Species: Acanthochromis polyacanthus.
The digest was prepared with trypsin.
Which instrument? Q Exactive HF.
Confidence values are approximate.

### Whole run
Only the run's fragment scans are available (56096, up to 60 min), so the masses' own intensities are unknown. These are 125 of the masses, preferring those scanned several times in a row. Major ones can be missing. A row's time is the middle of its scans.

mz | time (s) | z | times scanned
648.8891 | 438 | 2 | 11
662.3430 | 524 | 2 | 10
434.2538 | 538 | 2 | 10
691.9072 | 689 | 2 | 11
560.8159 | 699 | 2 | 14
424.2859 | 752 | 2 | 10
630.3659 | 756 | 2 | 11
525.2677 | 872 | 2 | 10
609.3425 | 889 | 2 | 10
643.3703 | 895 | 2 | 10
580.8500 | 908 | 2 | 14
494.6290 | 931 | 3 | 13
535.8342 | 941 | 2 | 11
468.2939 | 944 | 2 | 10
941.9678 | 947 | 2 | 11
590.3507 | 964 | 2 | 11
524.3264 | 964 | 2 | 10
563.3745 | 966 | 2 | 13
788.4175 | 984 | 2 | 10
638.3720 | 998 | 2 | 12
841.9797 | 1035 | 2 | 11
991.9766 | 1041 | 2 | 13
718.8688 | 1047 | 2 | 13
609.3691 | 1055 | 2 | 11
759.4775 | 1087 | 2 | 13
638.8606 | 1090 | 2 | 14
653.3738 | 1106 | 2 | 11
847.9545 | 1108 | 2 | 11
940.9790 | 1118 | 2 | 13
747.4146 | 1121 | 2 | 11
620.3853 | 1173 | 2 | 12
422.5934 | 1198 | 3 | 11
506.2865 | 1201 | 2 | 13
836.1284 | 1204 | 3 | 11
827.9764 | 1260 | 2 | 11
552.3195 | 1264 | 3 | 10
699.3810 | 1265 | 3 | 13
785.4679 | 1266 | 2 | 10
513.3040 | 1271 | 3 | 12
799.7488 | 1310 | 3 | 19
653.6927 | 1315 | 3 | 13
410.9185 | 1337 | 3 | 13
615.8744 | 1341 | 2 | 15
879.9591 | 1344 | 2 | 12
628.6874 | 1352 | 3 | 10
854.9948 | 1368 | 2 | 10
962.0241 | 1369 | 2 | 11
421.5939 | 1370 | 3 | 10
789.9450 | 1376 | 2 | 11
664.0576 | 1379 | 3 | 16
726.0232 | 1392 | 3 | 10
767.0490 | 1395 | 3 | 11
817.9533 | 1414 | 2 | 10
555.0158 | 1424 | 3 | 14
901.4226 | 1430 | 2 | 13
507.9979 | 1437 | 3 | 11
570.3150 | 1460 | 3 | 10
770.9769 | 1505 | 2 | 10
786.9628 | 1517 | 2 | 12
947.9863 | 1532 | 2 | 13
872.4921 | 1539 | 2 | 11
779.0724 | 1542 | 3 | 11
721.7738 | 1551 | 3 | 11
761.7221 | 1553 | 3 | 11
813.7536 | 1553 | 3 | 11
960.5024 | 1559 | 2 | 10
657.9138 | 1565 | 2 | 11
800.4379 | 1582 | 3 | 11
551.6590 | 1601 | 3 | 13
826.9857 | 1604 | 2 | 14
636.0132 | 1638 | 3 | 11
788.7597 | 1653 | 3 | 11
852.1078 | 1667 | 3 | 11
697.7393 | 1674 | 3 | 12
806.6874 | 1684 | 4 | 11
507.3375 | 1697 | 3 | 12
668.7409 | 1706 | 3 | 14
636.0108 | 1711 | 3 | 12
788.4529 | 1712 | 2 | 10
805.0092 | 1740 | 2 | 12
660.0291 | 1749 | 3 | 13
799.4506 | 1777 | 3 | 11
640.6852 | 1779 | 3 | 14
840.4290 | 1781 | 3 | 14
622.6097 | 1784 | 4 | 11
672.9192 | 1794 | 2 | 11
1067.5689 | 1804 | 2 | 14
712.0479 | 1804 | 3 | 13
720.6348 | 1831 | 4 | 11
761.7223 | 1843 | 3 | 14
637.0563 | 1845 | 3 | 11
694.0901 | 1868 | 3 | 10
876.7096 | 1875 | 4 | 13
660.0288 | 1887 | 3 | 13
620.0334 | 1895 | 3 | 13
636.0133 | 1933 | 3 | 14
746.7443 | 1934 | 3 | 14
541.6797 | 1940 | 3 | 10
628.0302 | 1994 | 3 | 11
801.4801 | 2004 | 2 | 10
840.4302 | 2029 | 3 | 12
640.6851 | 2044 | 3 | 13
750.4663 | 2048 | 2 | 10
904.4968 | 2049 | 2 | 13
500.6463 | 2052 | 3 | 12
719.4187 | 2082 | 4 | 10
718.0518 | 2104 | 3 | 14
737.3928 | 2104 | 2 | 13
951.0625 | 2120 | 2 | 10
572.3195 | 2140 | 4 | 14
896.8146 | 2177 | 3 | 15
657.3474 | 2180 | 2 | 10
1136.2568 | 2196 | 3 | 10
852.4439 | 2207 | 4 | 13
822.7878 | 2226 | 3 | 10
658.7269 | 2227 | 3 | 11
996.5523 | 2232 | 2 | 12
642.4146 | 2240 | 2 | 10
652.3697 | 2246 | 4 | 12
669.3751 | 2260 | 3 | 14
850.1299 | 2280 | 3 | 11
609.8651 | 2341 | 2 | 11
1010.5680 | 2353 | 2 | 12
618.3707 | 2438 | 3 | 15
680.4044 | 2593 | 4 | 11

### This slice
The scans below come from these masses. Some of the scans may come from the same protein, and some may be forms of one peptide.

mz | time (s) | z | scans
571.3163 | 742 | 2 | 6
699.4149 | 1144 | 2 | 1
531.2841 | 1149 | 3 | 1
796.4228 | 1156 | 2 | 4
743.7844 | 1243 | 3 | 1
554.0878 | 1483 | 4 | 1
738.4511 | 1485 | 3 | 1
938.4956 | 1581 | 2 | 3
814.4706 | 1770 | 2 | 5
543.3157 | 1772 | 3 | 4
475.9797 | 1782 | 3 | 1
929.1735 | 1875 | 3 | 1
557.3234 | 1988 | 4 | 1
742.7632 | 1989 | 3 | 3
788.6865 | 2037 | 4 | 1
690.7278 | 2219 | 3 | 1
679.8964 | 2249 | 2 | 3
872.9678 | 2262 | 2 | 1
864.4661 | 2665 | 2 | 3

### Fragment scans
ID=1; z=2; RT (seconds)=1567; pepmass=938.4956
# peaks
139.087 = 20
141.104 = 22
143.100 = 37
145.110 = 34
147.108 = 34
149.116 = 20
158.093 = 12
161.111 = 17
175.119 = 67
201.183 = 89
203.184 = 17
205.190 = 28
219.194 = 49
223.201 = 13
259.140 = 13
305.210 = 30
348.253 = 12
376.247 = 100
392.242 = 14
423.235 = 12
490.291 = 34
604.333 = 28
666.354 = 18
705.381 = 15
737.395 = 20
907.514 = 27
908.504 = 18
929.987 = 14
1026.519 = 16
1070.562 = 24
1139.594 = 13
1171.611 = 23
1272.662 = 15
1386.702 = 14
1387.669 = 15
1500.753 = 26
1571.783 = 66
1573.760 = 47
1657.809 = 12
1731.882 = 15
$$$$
What each peak is:
y1	175.119
y3	423.235
y6	666.354
y7	737.395
y9	907.514
y10	1070.562
y11	1171.611
y12	1272.662
y13	1386.702
y14	1500.753
b1	376.247
b2	490.291
b3	604.333
b4	705.381
b7	1026.519
b8	1139.594
y1-17	158.093
y2-17	259.140
a1	348.253
prec-17^2+	929.987
tag ion	305.210
Match: [iTRAQ8plex]-ANNTTYGLASGVFTR
Certainty: 99%
Source protein: Aldehyde dehydrogenase 9 family, member A1a, tandem duplicate 2 (A0A3Q1F8D8)

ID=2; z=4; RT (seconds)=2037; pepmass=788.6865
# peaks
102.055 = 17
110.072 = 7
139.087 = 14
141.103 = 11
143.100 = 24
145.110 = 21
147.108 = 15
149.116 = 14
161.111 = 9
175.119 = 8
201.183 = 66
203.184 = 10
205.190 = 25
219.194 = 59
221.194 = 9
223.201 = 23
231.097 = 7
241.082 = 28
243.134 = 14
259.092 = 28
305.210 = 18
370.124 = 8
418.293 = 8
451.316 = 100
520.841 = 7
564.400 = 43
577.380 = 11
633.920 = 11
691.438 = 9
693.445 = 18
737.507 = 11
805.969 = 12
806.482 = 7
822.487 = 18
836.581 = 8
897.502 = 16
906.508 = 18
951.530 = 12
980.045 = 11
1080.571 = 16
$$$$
What each peak is:
y1	451.316
y2	564.400
y3	693.445
y4	822.487
y5	951.530
y6	1080.571
b1	737.507
b2	836.581
b4^2+	520.841
b5^2+	577.380
b6^2+	633.920
b7^2+	691.438
b9^2+	805.969
b12^2+	906.508
b13^2+	980.045
b12-18^2+	897.502
int EE-28	231.097
int EE-18	241.082
int IE	243.134
int EE	259.092
Imm-E	102.055
tag ion	305.210
Match: [iTRAQ8plex]-K[iTRAQ8plex]VFGILDNDGSGFIEEEELK[iTRAQ8plex]
Certainty: 99%
Source protein: Parvalbumin (A0A3Q1ENM2)

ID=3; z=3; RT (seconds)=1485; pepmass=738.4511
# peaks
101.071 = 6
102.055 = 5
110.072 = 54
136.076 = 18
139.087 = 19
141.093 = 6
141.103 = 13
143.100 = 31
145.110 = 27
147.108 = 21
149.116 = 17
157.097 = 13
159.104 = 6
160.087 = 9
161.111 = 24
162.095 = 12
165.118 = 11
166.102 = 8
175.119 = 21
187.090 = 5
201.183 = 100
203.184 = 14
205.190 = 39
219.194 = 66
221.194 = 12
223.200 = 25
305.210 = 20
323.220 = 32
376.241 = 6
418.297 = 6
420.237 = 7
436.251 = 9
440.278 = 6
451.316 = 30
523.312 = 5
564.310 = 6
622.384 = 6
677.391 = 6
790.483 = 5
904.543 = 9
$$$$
What each peak is:
y1	451.316
y5	904.543
b1	436.251
b3	564.310
b4	677.391
b5	790.483
Imm-Q	101.071
tag ion	305.210
Match: [iTRAQ8plex]-MGALISK[iTRAQ8plex]PQLDK[iTRAQ8plex]
Certainty: 90%
Source protein: Aldehyde dehydrogenase 9 family, member A1a, tandem duplicate 2 (A0A3Q1F8D8)

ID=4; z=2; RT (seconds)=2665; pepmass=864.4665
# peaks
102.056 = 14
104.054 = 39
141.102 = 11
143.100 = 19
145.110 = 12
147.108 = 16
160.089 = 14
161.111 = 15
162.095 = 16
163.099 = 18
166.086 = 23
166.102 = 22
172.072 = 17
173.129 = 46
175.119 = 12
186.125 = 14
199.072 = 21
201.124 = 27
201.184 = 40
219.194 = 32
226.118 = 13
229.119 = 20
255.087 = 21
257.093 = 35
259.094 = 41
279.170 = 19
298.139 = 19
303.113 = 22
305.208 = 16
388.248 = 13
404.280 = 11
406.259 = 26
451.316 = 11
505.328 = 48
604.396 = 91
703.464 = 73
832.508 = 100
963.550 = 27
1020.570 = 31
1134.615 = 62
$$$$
What each peak is:
y1	166.086
y2	279.170
b1	406.259
b2	505.328
b3	604.396
b4	703.464
b5	832.508
b6	963.550
b7	1020.570
b8	1134.615
int GN	172.072
int SL-28	173.129
int SL	201.124
int VE	229.119
int MGN	303.113
Imm-E	102.056
Imm-M	104.054
Match: [iTRAQ8plex]-TVVVEMGNVESLF
Certainty: 99%
Source protein: Aldehyde dehydrogenase 9 family, member A1a, tandem duplicate 2 (A0A3Q1F8D8)

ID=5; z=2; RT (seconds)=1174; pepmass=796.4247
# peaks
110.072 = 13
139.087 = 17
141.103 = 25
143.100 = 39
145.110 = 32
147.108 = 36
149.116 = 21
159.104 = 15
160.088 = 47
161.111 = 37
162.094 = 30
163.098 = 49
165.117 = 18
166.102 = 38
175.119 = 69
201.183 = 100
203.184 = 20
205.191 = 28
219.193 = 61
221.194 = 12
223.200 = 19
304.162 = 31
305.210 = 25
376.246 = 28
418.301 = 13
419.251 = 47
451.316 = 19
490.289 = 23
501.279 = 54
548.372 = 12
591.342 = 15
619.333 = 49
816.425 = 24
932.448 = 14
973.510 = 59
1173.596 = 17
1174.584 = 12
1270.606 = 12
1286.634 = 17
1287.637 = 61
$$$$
What each peak is:
y1	175.119
y5	501.279
y9	973.510
y11	1173.596
b1	419.251
b2	490.289
b3	619.333
a3	591.342
tag ion	305.210
Match: [iTRAQ8plex]-NAEPVFEPATGR
Certainty: 90%
Source protein: Aldehyde dehydrogenase 9 family, member A1a, tandem duplicate 2 (A0A3Q1F8D8)

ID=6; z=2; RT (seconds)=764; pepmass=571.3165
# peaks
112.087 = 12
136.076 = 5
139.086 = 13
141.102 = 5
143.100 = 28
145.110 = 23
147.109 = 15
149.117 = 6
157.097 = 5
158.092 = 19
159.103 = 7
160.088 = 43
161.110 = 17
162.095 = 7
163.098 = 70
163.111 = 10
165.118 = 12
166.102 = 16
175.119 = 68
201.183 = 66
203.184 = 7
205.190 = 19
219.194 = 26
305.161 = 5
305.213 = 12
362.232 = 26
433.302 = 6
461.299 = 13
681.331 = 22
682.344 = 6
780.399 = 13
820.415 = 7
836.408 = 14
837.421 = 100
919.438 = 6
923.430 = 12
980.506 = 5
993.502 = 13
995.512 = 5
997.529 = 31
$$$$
What each peak is: nothing assigned
Match: unknown

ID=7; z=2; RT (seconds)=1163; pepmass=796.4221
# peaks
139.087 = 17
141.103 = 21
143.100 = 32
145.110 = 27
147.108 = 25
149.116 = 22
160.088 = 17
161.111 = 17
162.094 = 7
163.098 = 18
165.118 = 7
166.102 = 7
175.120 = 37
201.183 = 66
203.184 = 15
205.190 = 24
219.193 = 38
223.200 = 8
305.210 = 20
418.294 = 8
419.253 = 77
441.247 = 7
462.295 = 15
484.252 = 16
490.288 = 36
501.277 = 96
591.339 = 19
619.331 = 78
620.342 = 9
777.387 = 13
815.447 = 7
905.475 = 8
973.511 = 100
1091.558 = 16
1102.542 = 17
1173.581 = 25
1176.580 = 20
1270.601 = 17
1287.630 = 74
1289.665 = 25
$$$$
The same precursor as scan 5 and at about the same time. The peaks in common include scan 5's b1, b2, b3, y1, y5, y9 and y11.
What each peak is:
y1	175.120
y5	501.277
y7	777.387
y9	973.511
y10	1102.542
y11	1173.581
b1	419.253
b2	490.288
b3	619.331
b5	815.447
b7	1091.558
y5-17	484.252
a2	462.295
a3	591.339
tag ion	305.210
Match: [iTRAQ8plex]-NAEPVFEPATGR
Certainty: 99%
Source protein: Aldehyde dehydrogenase 9 family, member A1a, tandem duplicate 2 (A0A3Q1F8D8)

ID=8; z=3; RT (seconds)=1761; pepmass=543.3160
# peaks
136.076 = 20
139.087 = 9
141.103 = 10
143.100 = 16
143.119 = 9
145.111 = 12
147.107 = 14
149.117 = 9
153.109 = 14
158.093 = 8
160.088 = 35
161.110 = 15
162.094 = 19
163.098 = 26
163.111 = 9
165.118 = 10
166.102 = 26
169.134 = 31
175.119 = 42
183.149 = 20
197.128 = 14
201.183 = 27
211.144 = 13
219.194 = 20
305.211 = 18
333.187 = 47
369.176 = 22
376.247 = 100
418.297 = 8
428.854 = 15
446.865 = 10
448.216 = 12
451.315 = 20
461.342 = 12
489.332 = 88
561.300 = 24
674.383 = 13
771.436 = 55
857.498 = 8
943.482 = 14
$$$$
What each peak is:
y1	175.119
y3	333.187
y4	448.216
y5	561.300
y6	674.383
y7	771.436
y9	943.482
b1	376.247
b2	489.332
b6	857.498
y1-17	158.093
a2	461.342
int PV-28	169.134
int IP-28	183.149
int PV	197.128
int IP	211.144
int PVGD	369.176
tag ion	305.211
Match: [iTRAQ8plex]-AIPVGDPLLDGTR
Certainty: 99%
Source protein: Aldehyde dehydrogenase 9 family, member A1a, tandem duplicate 2 (A0A3Q1F8D8)

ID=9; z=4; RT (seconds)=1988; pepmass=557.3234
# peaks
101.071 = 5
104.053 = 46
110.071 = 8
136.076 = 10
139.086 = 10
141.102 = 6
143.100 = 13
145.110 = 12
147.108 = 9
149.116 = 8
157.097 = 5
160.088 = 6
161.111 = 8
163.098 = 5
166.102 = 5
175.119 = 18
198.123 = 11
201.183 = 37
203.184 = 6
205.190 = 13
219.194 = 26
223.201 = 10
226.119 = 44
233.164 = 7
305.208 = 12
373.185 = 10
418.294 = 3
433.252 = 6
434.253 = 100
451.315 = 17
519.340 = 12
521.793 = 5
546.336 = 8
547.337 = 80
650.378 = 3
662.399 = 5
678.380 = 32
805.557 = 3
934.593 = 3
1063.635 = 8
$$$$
What each peak is:
y1	175.119
y4	805.557
y5	934.593
y6	1063.635
y8^2+	662.399
b1	434.253
b2	547.337
b3	678.380
a2	519.340
a3	650.378
int PQ-28	198.123
int PQ	226.119
int PQF	373.185
Imm-Q	101.071
Imm-M	104.053
Match: [iTRAQ8plex]-EIMPQFLEEVVK[iTRAQ8plex]R
Certainty: 99%
Source protein: Aldehyde dehydrogenase 9 family, member A1a, tandem duplicate 2 (A0A3Q1F8D8)

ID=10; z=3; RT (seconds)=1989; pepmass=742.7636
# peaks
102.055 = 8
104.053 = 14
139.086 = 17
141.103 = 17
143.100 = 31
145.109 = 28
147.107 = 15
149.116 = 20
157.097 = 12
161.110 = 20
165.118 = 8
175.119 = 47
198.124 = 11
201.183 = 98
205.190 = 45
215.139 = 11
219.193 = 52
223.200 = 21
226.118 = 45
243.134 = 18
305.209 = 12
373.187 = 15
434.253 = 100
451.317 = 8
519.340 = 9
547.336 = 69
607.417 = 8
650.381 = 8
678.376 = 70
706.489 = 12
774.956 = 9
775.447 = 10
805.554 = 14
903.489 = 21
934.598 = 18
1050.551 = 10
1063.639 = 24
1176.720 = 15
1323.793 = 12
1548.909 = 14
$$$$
The same neutral mass as scan 9, in a different charge state and at about the same time. Shared peaks include that scan's b1, b2, b3, y1, y4, y5 and y6.
What each peak is:
y1	175.119
y2	607.417
y3	706.489
y4	805.554
y5	934.598
y6	1063.639
y7	1176.720
y8	1323.793
y10	1548.909
y10^2+	774.956
b1	434.253
b2	547.336
b3	678.376
b5	903.489
b6	1050.551
a2	519.340
a3	650.381
int PQ-28	198.124
int LE-28	215.139
int PQ	226.118
int LE	243.134
int PQF	373.187
Imm-E	102.055
Imm-M	104.053
tag ion	305.209
Match: [iTRAQ8plex]-EIMPQFLEEVVK[iTRAQ8plex]R
Certainty: 99%
Source protein: Aldehyde dehydrogenase 9 family, member A1a, tandem duplicate 2 (A0A3Q1F8D8)

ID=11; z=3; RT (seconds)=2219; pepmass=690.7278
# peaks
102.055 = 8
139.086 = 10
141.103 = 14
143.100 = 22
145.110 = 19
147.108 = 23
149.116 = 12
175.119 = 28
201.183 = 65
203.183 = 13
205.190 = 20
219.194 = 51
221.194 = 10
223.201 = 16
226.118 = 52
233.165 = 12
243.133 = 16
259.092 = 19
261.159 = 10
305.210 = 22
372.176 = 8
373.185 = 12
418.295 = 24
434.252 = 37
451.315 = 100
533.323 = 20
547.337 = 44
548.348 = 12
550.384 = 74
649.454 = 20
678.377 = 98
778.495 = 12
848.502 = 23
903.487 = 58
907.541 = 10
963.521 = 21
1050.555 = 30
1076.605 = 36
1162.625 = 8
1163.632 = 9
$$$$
Compared with scan 9, this peptide measures about 156.10 Da lighter. The peaks in common include scan 9's b1, b2 and b3. Shifted by that mass: that scan's y4 to 649.454 (y3 here), y5 to 778.495 (y4 here), y6 to 907.541 (y5 here).
What each peak is:
y1	451.315
y2	550.384
y3	649.454
y4	778.495
y5	907.541
b1	434.252
b2	547.337
b3	678.377
b5	903.487
b6	1050.555
b7	1163.632
int PQ	226.118
int FL-28	233.165
int LE	243.133
int EE	259.092
int FL	261.159
int LEE	372.176
int PQF	373.185
Imm-E	102.055
tag ion	305.210
Match: [iTRAQ8plex]-EIMPQFLEEVVK[iTRAQ8plex]
Certainty: 99%
Source protein: Aldehyde dehydrogenase 9 family, member A1a, tandem duplicate 2 (A0A3Q1F8D8)

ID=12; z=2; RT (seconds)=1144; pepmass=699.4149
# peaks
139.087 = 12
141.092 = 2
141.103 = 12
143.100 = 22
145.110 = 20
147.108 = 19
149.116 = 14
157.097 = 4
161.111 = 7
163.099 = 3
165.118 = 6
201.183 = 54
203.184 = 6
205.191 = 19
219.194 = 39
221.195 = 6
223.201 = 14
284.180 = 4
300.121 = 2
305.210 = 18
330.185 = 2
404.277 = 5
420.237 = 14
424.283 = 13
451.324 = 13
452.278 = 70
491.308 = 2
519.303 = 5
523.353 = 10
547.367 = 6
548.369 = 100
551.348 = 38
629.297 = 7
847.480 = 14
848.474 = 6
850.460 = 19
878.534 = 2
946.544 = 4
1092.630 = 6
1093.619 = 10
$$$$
What each peak is:
y2	548.369
y5	847.480
y6	946.544
b1	452.278
b2	551.348
b5	850.460
a1	424.283
a2	523.353
int PSD	300.121
tag ion	305.210
Match: [iTRAQ8plex]-FVPSDPK[iTRAQ8plex]
Certainty: 98%
Source protein: Aldehyde dehydrogenase 9 family, member A1a, tandem duplicate 2 (A0A3Q1F8D8)

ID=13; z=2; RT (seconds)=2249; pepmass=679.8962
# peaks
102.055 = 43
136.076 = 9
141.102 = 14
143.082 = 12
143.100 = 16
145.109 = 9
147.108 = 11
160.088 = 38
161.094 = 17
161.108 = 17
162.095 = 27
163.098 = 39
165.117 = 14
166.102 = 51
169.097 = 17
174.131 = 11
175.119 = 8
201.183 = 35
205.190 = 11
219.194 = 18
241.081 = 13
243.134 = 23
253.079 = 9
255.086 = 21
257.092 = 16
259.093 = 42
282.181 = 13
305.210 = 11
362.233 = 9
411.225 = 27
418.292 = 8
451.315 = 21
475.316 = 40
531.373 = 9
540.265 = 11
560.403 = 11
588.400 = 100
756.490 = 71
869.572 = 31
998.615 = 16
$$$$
What each peak is:
y2	161.094
b1	362.233
b2	475.316
b3	588.400
b5	756.490
b6	869.572
b7	998.615
y2-18	143.082
a3	560.403
int LPA	282.181
int PALE	411.225
int PALEE	540.265
Imm-E	102.055
tag ion	305.210
Match: [iTRAQ8plex]-GLLPALEEAAA
Certainty: 99%
Source protein: Phosphatidate cytidylyltransferase (A0A3Q1GF35)

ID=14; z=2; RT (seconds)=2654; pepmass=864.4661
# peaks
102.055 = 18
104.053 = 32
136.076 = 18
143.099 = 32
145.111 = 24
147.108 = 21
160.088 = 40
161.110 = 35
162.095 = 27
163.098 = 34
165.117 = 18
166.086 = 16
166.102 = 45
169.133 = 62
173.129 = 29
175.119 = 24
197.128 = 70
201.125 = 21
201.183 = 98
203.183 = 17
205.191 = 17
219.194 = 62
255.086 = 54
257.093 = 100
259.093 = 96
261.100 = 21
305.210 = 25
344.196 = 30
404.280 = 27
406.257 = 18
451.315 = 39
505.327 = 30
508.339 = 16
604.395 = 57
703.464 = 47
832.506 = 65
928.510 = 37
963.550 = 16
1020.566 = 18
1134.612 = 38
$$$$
The same precursor as scan 4 and at about the same time. Shared peaks include scan 4's b2, b3, b4, b5, b6, b7, b8 and y1.
What each peak is:
y1	166.086
b1	406.257
b2	505.327
b3	604.395
b4	703.464
b5	832.506
b6	963.550
b7	1020.566
b8	1134.612
Imm-E	102.055
Imm-M	104.053
tag ion	305.210
Match: [iTRAQ8plex]-TVVVEMGNVESLF
Certainty: 99%
Source protein: Aldehyde dehydrogenase 9 family, member A1a, tandem duplicate 2 (A0A3Q1F8D8)

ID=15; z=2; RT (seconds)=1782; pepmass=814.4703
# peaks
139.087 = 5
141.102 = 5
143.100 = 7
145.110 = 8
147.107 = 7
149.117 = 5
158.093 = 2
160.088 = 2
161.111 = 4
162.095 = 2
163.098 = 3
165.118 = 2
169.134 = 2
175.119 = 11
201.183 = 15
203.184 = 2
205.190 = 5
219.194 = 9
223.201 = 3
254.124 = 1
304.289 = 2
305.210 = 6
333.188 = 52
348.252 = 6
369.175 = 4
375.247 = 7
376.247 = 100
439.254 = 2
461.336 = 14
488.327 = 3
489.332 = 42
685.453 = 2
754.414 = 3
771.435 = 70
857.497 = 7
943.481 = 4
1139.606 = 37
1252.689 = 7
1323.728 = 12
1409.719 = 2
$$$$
Same neutral mass as scan 8, in a different charge state and at about the same time. Recurring here: scan 8's b1, b2, b6, y1, y3, y7 and y9.
What each peak is:
y1	175.119
y3	333.188
y7	771.435
y9	943.481
y11	1139.606
y12	1252.689
b1	376.247
b2	489.332
b4	685.453
b6	857.497
y1-17	158.093
y7-17	754.414
a1	348.252
a2	461.336
int PVGD	369.175
int DPLL	439.254
tag ion	305.210
Match: [iTRAQ8plex]-AIPVGDPLLDGTR
Certainty: 99%
Source protein: Aldehyde dehydrogenase 9 family, member A1a, tandem duplicate 2 (A0A3Q1F8D8)

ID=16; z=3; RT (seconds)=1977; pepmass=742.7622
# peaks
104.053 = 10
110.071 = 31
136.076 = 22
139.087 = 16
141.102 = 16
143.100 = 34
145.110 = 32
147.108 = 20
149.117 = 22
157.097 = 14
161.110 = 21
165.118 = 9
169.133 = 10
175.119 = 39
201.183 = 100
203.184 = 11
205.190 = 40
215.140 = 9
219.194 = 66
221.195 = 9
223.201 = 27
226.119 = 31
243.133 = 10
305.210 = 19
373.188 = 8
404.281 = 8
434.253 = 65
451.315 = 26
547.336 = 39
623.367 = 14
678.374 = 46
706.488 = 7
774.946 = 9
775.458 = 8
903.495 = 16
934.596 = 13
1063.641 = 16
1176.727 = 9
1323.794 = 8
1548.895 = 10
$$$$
The same neutral mass as scan 9, in a different charge state and at about the same time. Shared peaks include that scan's b1, b2, b3, y1, y5 and y6.
What each peak is:
y1	175.119
y3	706.488
y5	934.596
y6	1063.641
y7	1176.727
y8	1323.794
y10	1548.895
y10^2+	774.946
b1	434.253
b2	547.336
b3	678.374
b5	903.495
int PQF	373.188
Imm-M	104.053
tag ion	305.210
Match: [iTRAQ8plex]-EIMPQFLEEVVK[iTRAQ8plex]R
Certainty: 99%
Source protein: Aldehyde dehydrogenase 9 family, member A1a, tandem duplicate 2 (A0A3Q1F8D8)

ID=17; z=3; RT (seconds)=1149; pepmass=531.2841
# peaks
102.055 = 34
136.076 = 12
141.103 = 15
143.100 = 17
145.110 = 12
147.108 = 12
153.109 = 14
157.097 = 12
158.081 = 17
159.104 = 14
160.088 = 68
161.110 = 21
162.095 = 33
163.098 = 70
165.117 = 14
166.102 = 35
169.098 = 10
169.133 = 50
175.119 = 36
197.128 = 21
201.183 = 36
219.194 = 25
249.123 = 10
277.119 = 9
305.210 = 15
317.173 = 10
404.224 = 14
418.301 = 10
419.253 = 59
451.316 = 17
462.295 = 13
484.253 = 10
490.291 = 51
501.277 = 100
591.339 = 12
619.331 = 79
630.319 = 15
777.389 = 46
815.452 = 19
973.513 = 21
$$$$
Same neutral mass as scan 7, at another charge and at about the same time. The peaks in common include scan 7's b1, b2, b3, b5, y1, y5, y7 and y9.
What each peak is:
y1	175.119
y4	404.224
y5	501.277
y6	630.319
y7	777.389
y9	973.513
b1	419.253
b2	490.291
b3	619.331
b5	815.452
y5-17	484.253
a2	462.295
a3	591.339
int PA-28	141.103
int PA	169.098
int PV-28	169.133
int PV	197.128
int FE-28	249.123
int FE	277.119
Imm-E	102.055
tag ion	305.210
Match: [iTRAQ8plex]-NAEPVFEPATGR
Certainty: 99%
Source protein: Aldehyde dehydrogenase 9 family, member A1a, tandem duplicate 2 (A0A3Q1F8D8)

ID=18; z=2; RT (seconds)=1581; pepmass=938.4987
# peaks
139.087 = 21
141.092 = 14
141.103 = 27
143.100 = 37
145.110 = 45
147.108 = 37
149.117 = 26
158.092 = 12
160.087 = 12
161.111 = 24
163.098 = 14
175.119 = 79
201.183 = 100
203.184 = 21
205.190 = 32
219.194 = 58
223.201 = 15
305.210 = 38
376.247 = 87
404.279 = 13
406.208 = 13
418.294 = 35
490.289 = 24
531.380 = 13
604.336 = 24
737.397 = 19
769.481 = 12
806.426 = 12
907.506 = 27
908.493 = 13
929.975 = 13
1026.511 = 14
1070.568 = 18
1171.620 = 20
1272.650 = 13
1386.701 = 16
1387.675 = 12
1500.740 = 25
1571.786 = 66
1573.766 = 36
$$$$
The same precursor as scan 1 and at about the same time. The peaks in common include that scan's y1, y7, y9, y10, y11, y12, y13 and y14.
What each peak is:
y1	175.119
y7	737.397
y9	907.506
y10	1070.568
y11	1171.620
y12	1272.650
y13	1386.701
y14	1500.740
b1	376.247
b2	490.289
b3	604.336
b5	806.426
b7	1026.511
y1-17	158.092
y3-17	406.208
prec-17^2+	929.975
tag ion	305.210
Match: [iTRAQ8plex]-ANNTTYGLASGVFTR
Certainty: 99%
Source protein: Aldehyde dehydrogenase 9 family, member A1a, tandem duplicate 2 (A0A3Q1F8D8)

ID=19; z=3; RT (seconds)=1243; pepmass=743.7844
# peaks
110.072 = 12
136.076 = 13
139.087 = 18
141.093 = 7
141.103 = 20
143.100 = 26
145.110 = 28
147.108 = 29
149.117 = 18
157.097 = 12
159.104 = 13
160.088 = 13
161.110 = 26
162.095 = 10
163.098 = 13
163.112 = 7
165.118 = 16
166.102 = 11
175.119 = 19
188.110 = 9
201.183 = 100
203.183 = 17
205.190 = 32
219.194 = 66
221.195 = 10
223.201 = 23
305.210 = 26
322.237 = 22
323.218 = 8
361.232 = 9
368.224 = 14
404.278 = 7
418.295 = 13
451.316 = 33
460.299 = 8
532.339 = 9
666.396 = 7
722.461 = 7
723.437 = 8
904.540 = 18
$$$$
What each peak is:
y1	451.316
y5	904.540
tag ion	305.210
Match: [iTRAQ8plex]-M[Oxidation]GALISK[iTRAQ8plex]PQLDK[iTRAQ8plex]
Certainty: 60%
Source protein: Aldehyde dehydrogenase 9 family, member A1a, tandem duplicate 2 (A0A3Q1F8D8), if the peptide is right

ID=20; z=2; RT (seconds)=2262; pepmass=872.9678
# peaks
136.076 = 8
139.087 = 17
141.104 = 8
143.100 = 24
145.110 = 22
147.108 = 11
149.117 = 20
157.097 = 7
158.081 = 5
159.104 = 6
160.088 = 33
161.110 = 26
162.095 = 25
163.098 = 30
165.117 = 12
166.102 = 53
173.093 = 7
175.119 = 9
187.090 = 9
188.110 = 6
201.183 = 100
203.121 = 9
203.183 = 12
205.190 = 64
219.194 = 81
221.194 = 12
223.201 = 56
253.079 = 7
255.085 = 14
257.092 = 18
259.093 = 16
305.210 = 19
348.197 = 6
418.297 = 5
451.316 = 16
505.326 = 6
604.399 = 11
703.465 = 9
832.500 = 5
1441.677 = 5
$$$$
What each peak is:
b2	505.326
b3	604.399
b4	703.465
b5	832.500
y3-18	348.197
Match: [iTRAQ8plex]-TVVVEM[Oxidation]GNVESLF isolated at M+1
Certainty: 35%
Source protein: Aldehyde dehydrogenase 9 family, member A1a, tandem duplicate 2 (A0A3Q1F8D8), if the peptide is right

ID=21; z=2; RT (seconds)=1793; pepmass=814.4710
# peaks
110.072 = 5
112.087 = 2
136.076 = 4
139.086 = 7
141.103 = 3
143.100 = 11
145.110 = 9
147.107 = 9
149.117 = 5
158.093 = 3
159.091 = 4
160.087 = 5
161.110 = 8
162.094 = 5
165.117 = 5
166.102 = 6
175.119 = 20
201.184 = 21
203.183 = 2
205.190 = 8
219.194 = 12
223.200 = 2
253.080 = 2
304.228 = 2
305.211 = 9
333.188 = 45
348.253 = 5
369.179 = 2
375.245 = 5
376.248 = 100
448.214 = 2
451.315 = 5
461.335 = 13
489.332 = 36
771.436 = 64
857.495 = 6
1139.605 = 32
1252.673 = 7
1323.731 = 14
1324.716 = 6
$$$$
Same neutral mass as scan 8, in a different charge state. Shared peaks include that scan's b1, b2, b6, y1, y3, y4 and y7.
What each peak is:
y1	175.119
y3	333.188
y4	448.214
y7	771.436
y11	1139.605
y12	1252.673
b1	376.248
b2	489.332
b6	857.495
y1-17	158.093
a1	348.253
a2	461.335
Imm-R-17	112.087
tag ion	305.211
Match: [iTRAQ8plex]-AIPVGDPLLDGTR
Certainty: 99%
Source protein: Aldehyde dehydrogenase 9 family, member A1a, tandem duplicate 2 (A0A3Q1F8D8)

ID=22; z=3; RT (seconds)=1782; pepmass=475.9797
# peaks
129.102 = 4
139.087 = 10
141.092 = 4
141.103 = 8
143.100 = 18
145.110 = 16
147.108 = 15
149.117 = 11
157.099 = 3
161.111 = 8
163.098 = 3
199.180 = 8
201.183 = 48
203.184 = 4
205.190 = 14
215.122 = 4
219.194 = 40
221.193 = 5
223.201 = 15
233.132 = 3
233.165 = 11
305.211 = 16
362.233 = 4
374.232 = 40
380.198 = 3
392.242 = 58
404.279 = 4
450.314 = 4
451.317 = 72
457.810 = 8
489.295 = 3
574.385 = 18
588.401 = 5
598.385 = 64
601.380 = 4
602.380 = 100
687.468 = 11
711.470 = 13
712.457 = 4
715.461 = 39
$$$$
What each peak is:
y1	451.317
y2	598.385
y3	711.470
b1	392.242
b2	489.295
b3	602.380
b4	715.461
a3	574.385
a4	687.468
tag ion	305.211
Match: [iTRAQ8plex]-SPLIIFK[iTRAQ8plex]
Certainty: 99%
Source protein: Aldehyde dehydrogenase 9 family, member A1a, tandem duplicate 2 (A0A3Q1F8D8)

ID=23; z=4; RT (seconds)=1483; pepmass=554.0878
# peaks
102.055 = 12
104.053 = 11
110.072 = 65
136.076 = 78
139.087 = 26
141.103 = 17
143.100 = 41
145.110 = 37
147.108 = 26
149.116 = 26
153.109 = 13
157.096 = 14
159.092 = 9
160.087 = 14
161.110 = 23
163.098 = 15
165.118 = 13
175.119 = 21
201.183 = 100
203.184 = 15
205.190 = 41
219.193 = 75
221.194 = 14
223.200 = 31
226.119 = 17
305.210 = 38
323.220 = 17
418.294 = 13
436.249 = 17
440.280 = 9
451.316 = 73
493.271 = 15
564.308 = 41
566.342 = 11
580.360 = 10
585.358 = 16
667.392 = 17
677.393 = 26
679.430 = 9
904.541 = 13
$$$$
Same neutral mass as scan 3, at another charge and at about the same time. The peaks in common include that scan's b1, b3, b4, y1 and y5.
What each peak is:
y1	451.316
y2	566.342
y3	679.430
y5	904.541
b1	436.249
b2	493.271
b3	564.308
b4	677.393
Imm-M	104.053
tag ion	305.210
Match: [iTRAQ8plex]-MGALISK[iTRAQ8plex]PQLDK[iTRAQ8plex]
Certainty: 90%
Source protein: Aldehyde dehydrogenase 9 family, member A1a, tandem duplicate 2 (A0A3Q1F8D8)

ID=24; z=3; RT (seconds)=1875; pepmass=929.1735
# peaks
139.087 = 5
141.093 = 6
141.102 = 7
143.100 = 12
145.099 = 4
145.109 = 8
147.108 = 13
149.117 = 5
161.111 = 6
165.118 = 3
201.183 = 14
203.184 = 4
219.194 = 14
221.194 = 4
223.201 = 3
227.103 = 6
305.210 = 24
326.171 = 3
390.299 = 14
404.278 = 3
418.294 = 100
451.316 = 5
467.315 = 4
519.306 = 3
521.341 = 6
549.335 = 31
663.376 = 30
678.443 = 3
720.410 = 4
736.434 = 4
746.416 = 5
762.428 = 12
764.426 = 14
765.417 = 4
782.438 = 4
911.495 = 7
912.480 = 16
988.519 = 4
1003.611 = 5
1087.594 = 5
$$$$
What each peak is:
y1	451.316
y3	678.443
y6	1003.611
b1	404.278
b2	519.306
b5	762.428
b7	988.519
b8	1087.594
tag ion	305.210
Match: [iTRAQ8plex]-VDSGVPEVPVPADDTPEVLNK[iTRAQ8plex]
Certainty: 90%
Source protein: Phosphatidate cytidylyltransferase (A0A3Q1GF35)

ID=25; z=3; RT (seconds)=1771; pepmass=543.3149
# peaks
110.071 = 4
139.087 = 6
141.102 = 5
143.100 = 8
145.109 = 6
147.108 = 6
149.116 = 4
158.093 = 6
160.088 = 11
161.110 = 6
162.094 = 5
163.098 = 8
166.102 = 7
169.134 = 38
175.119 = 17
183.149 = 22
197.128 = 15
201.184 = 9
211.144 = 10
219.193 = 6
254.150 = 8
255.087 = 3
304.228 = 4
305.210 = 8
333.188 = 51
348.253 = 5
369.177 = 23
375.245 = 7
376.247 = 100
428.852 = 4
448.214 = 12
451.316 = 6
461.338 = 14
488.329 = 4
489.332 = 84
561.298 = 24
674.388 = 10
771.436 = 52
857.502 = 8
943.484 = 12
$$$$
Same neutral mass as scan 15, at another charge and at about the same time. Recurring here: scan 15's b1, b2, b6, y1, y3, y7 and y9.
What each peak is:
y1	175.119
y3	333.188
y4	448.214
y5	561.298
y6	674.388
y7	771.436
y9	943.484
b1	376.247
b2	489.332
b6	857.502
y1-17	158.093
a1	348.253
a2	461.338
int PV-28	169.134
int IP-28	183.149
int PV	197.128
int IP	211.144
int PVG	254.150
int PVGD	369.177
tag ion	305.210
Match: [iTRAQ8plex]-AIPVGDPLLDGTR
Certainty: 99%
Source protein: Aldehyde dehydrogenase 9 family, member A1a, tandem duplicate 2 (A0A3Q1F8D8)

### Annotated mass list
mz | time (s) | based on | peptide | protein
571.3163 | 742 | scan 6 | no label | -
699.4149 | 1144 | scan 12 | [iTRAQ8plex]-FVPSDPK[iTRAQ8plex] | Aldehyde dehydrogenase 9 family, member A1a, tandem duplicate 2 (A0A3Q1F8D8)
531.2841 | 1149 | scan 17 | [iTRAQ8plex]-NAEPVFEPATGR | Aldehyde dehydrogenase 9 family, member A1a, tandem duplicate 2 (A0A3Q1F8D8)
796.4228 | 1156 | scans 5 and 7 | [iTRAQ8plex]-NAEPVFEPATGR | Aldehyde dehydrogenase 9 family, member A1a, tandem duplicate 2 (A0A3Q1F8D8)
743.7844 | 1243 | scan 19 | [iTRAQ8plex]-M[Oxidation]GALISK[iTRAQ8plex]PQLDK[iTRAQ8plex] (uncertain) | Aldehyde dehydrogenase 9 family, member A1a, tandem duplicate 2 (A0A3Q1F8D8), if the peptide is right
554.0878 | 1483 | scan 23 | [iTRAQ8plex]-MGALISK[iTRAQ8plex]PQLDK[iTRAQ8plex] | Aldehyde dehydrogenase 9 family, member A1a, tandem duplicate 2 (A0A3Q1F8D8)
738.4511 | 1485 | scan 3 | [iTRAQ8plex]-MGALISK[iTRAQ8plex]PQLDK[iTRAQ8plex] | Aldehyde dehydrogenase 9 family, member A1a, tandem duplicate 2 (A0A3Q1F8D8)
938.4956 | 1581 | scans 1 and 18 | [iTRAQ8plex]-ANNTTYGLASGVFTR | Aldehyde dehydrogenase 9 family, member A1a, tandem duplicate 2 (A0A3Q1F8D8)
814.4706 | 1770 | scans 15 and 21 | [iTRAQ8plex]-AIPVGDPLLDGTR | Aldehyde dehydrogenase 9 family, member A1a, tandem duplicate 2 (A0A3Q1F8D8)
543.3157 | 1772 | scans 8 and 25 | [iTRAQ8plex]-AIPVGDPLLDGTR | Aldehyde dehydrogenase 9 family, member A1a, tandem duplicate 2 (A0A3Q1F8D8)
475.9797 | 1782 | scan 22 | [iTRAQ8plex]-SPLIIFK[iTRAQ8plex] | Aldehyde dehydrogenase 9 family, member A1a, tandem duplicate 2 (A0A3Q1F8D8)
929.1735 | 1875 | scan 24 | [iTRAQ8plex]-VDSGVPEVPVPADDTPEVLNK[iTRAQ8plex] | Phosphatidate cytidylyltransferase (A0A3Q1GF35)
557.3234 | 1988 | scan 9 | [iTRAQ8plex]-EIMPQFLEEVVK[iTRAQ8plex]R | Aldehyde dehydrogenase 9 family, member A1a, tandem duplicate 2 (A0A3Q1F8D8)
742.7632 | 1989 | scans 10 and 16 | [iTRAQ8plex]-EIMPQFLEEVVK[iTRAQ8plex]R | Aldehyde dehydrogenase 9 family, member A1a, tandem duplicate 2 (A0A3Q1F8D8)
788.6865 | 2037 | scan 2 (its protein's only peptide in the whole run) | [iTRAQ8plex]-K[iTRAQ8plex]VFGILDNDGSGFIEEEELK[iTRAQ8plex] | Parvalbumin (A0A3Q1ENM2) (rests on one peptide)
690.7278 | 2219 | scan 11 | [iTRAQ8plex]-EIMPQFLEEVVK[iTRAQ8plex] | Aldehyde dehydrogenase 9 family, member A1a, tandem duplicate 2 (A0A3Q1F8D8)
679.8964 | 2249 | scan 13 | [iTRAQ8plex]-GLLPALEEAAA | Phosphatidate cytidylyltransferase (A0A3Q1GF35)
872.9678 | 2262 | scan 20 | [iTRAQ8plex]-TVVVEM[Oxidation]GNVESLF isolated at M+1 (only a guess) | Aldehyde dehydrogenase 9 family, member A1a, tandem duplicate 2 (A0A3Q1F8D8), if the peptide is right
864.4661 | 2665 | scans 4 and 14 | [iTRAQ8plex]-TVVVEMGNVESLF | Aldehyde dehydrogenase 9 family, member A1a, tandem duplicate 2 (A0A3Q1F8D8)

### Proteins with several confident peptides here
- Scans 1, 3, 4, 5, 7, 8, 9, 10, 11, 12, 14, 15, 16, 17, 18, 21, 22, 23 and 25: 9 peptides of Aldehyde dehydrogenase 9 family, member A1a, tandem duplicate 2 (A0A3Q1F8D8). These scans cover residues 38-49, 270-276, 310-322, 325-349, 371-377, 423-437 and 493-505 of its 505 residues. Scans 19 and 20 may belong here too.
- Scans 13 and 24: 2 peptides of Phosphatidate cytidylyltransferase (A0A3Q1GF35). These scans cover residues 117-137 and 516-526 of its 526 residues.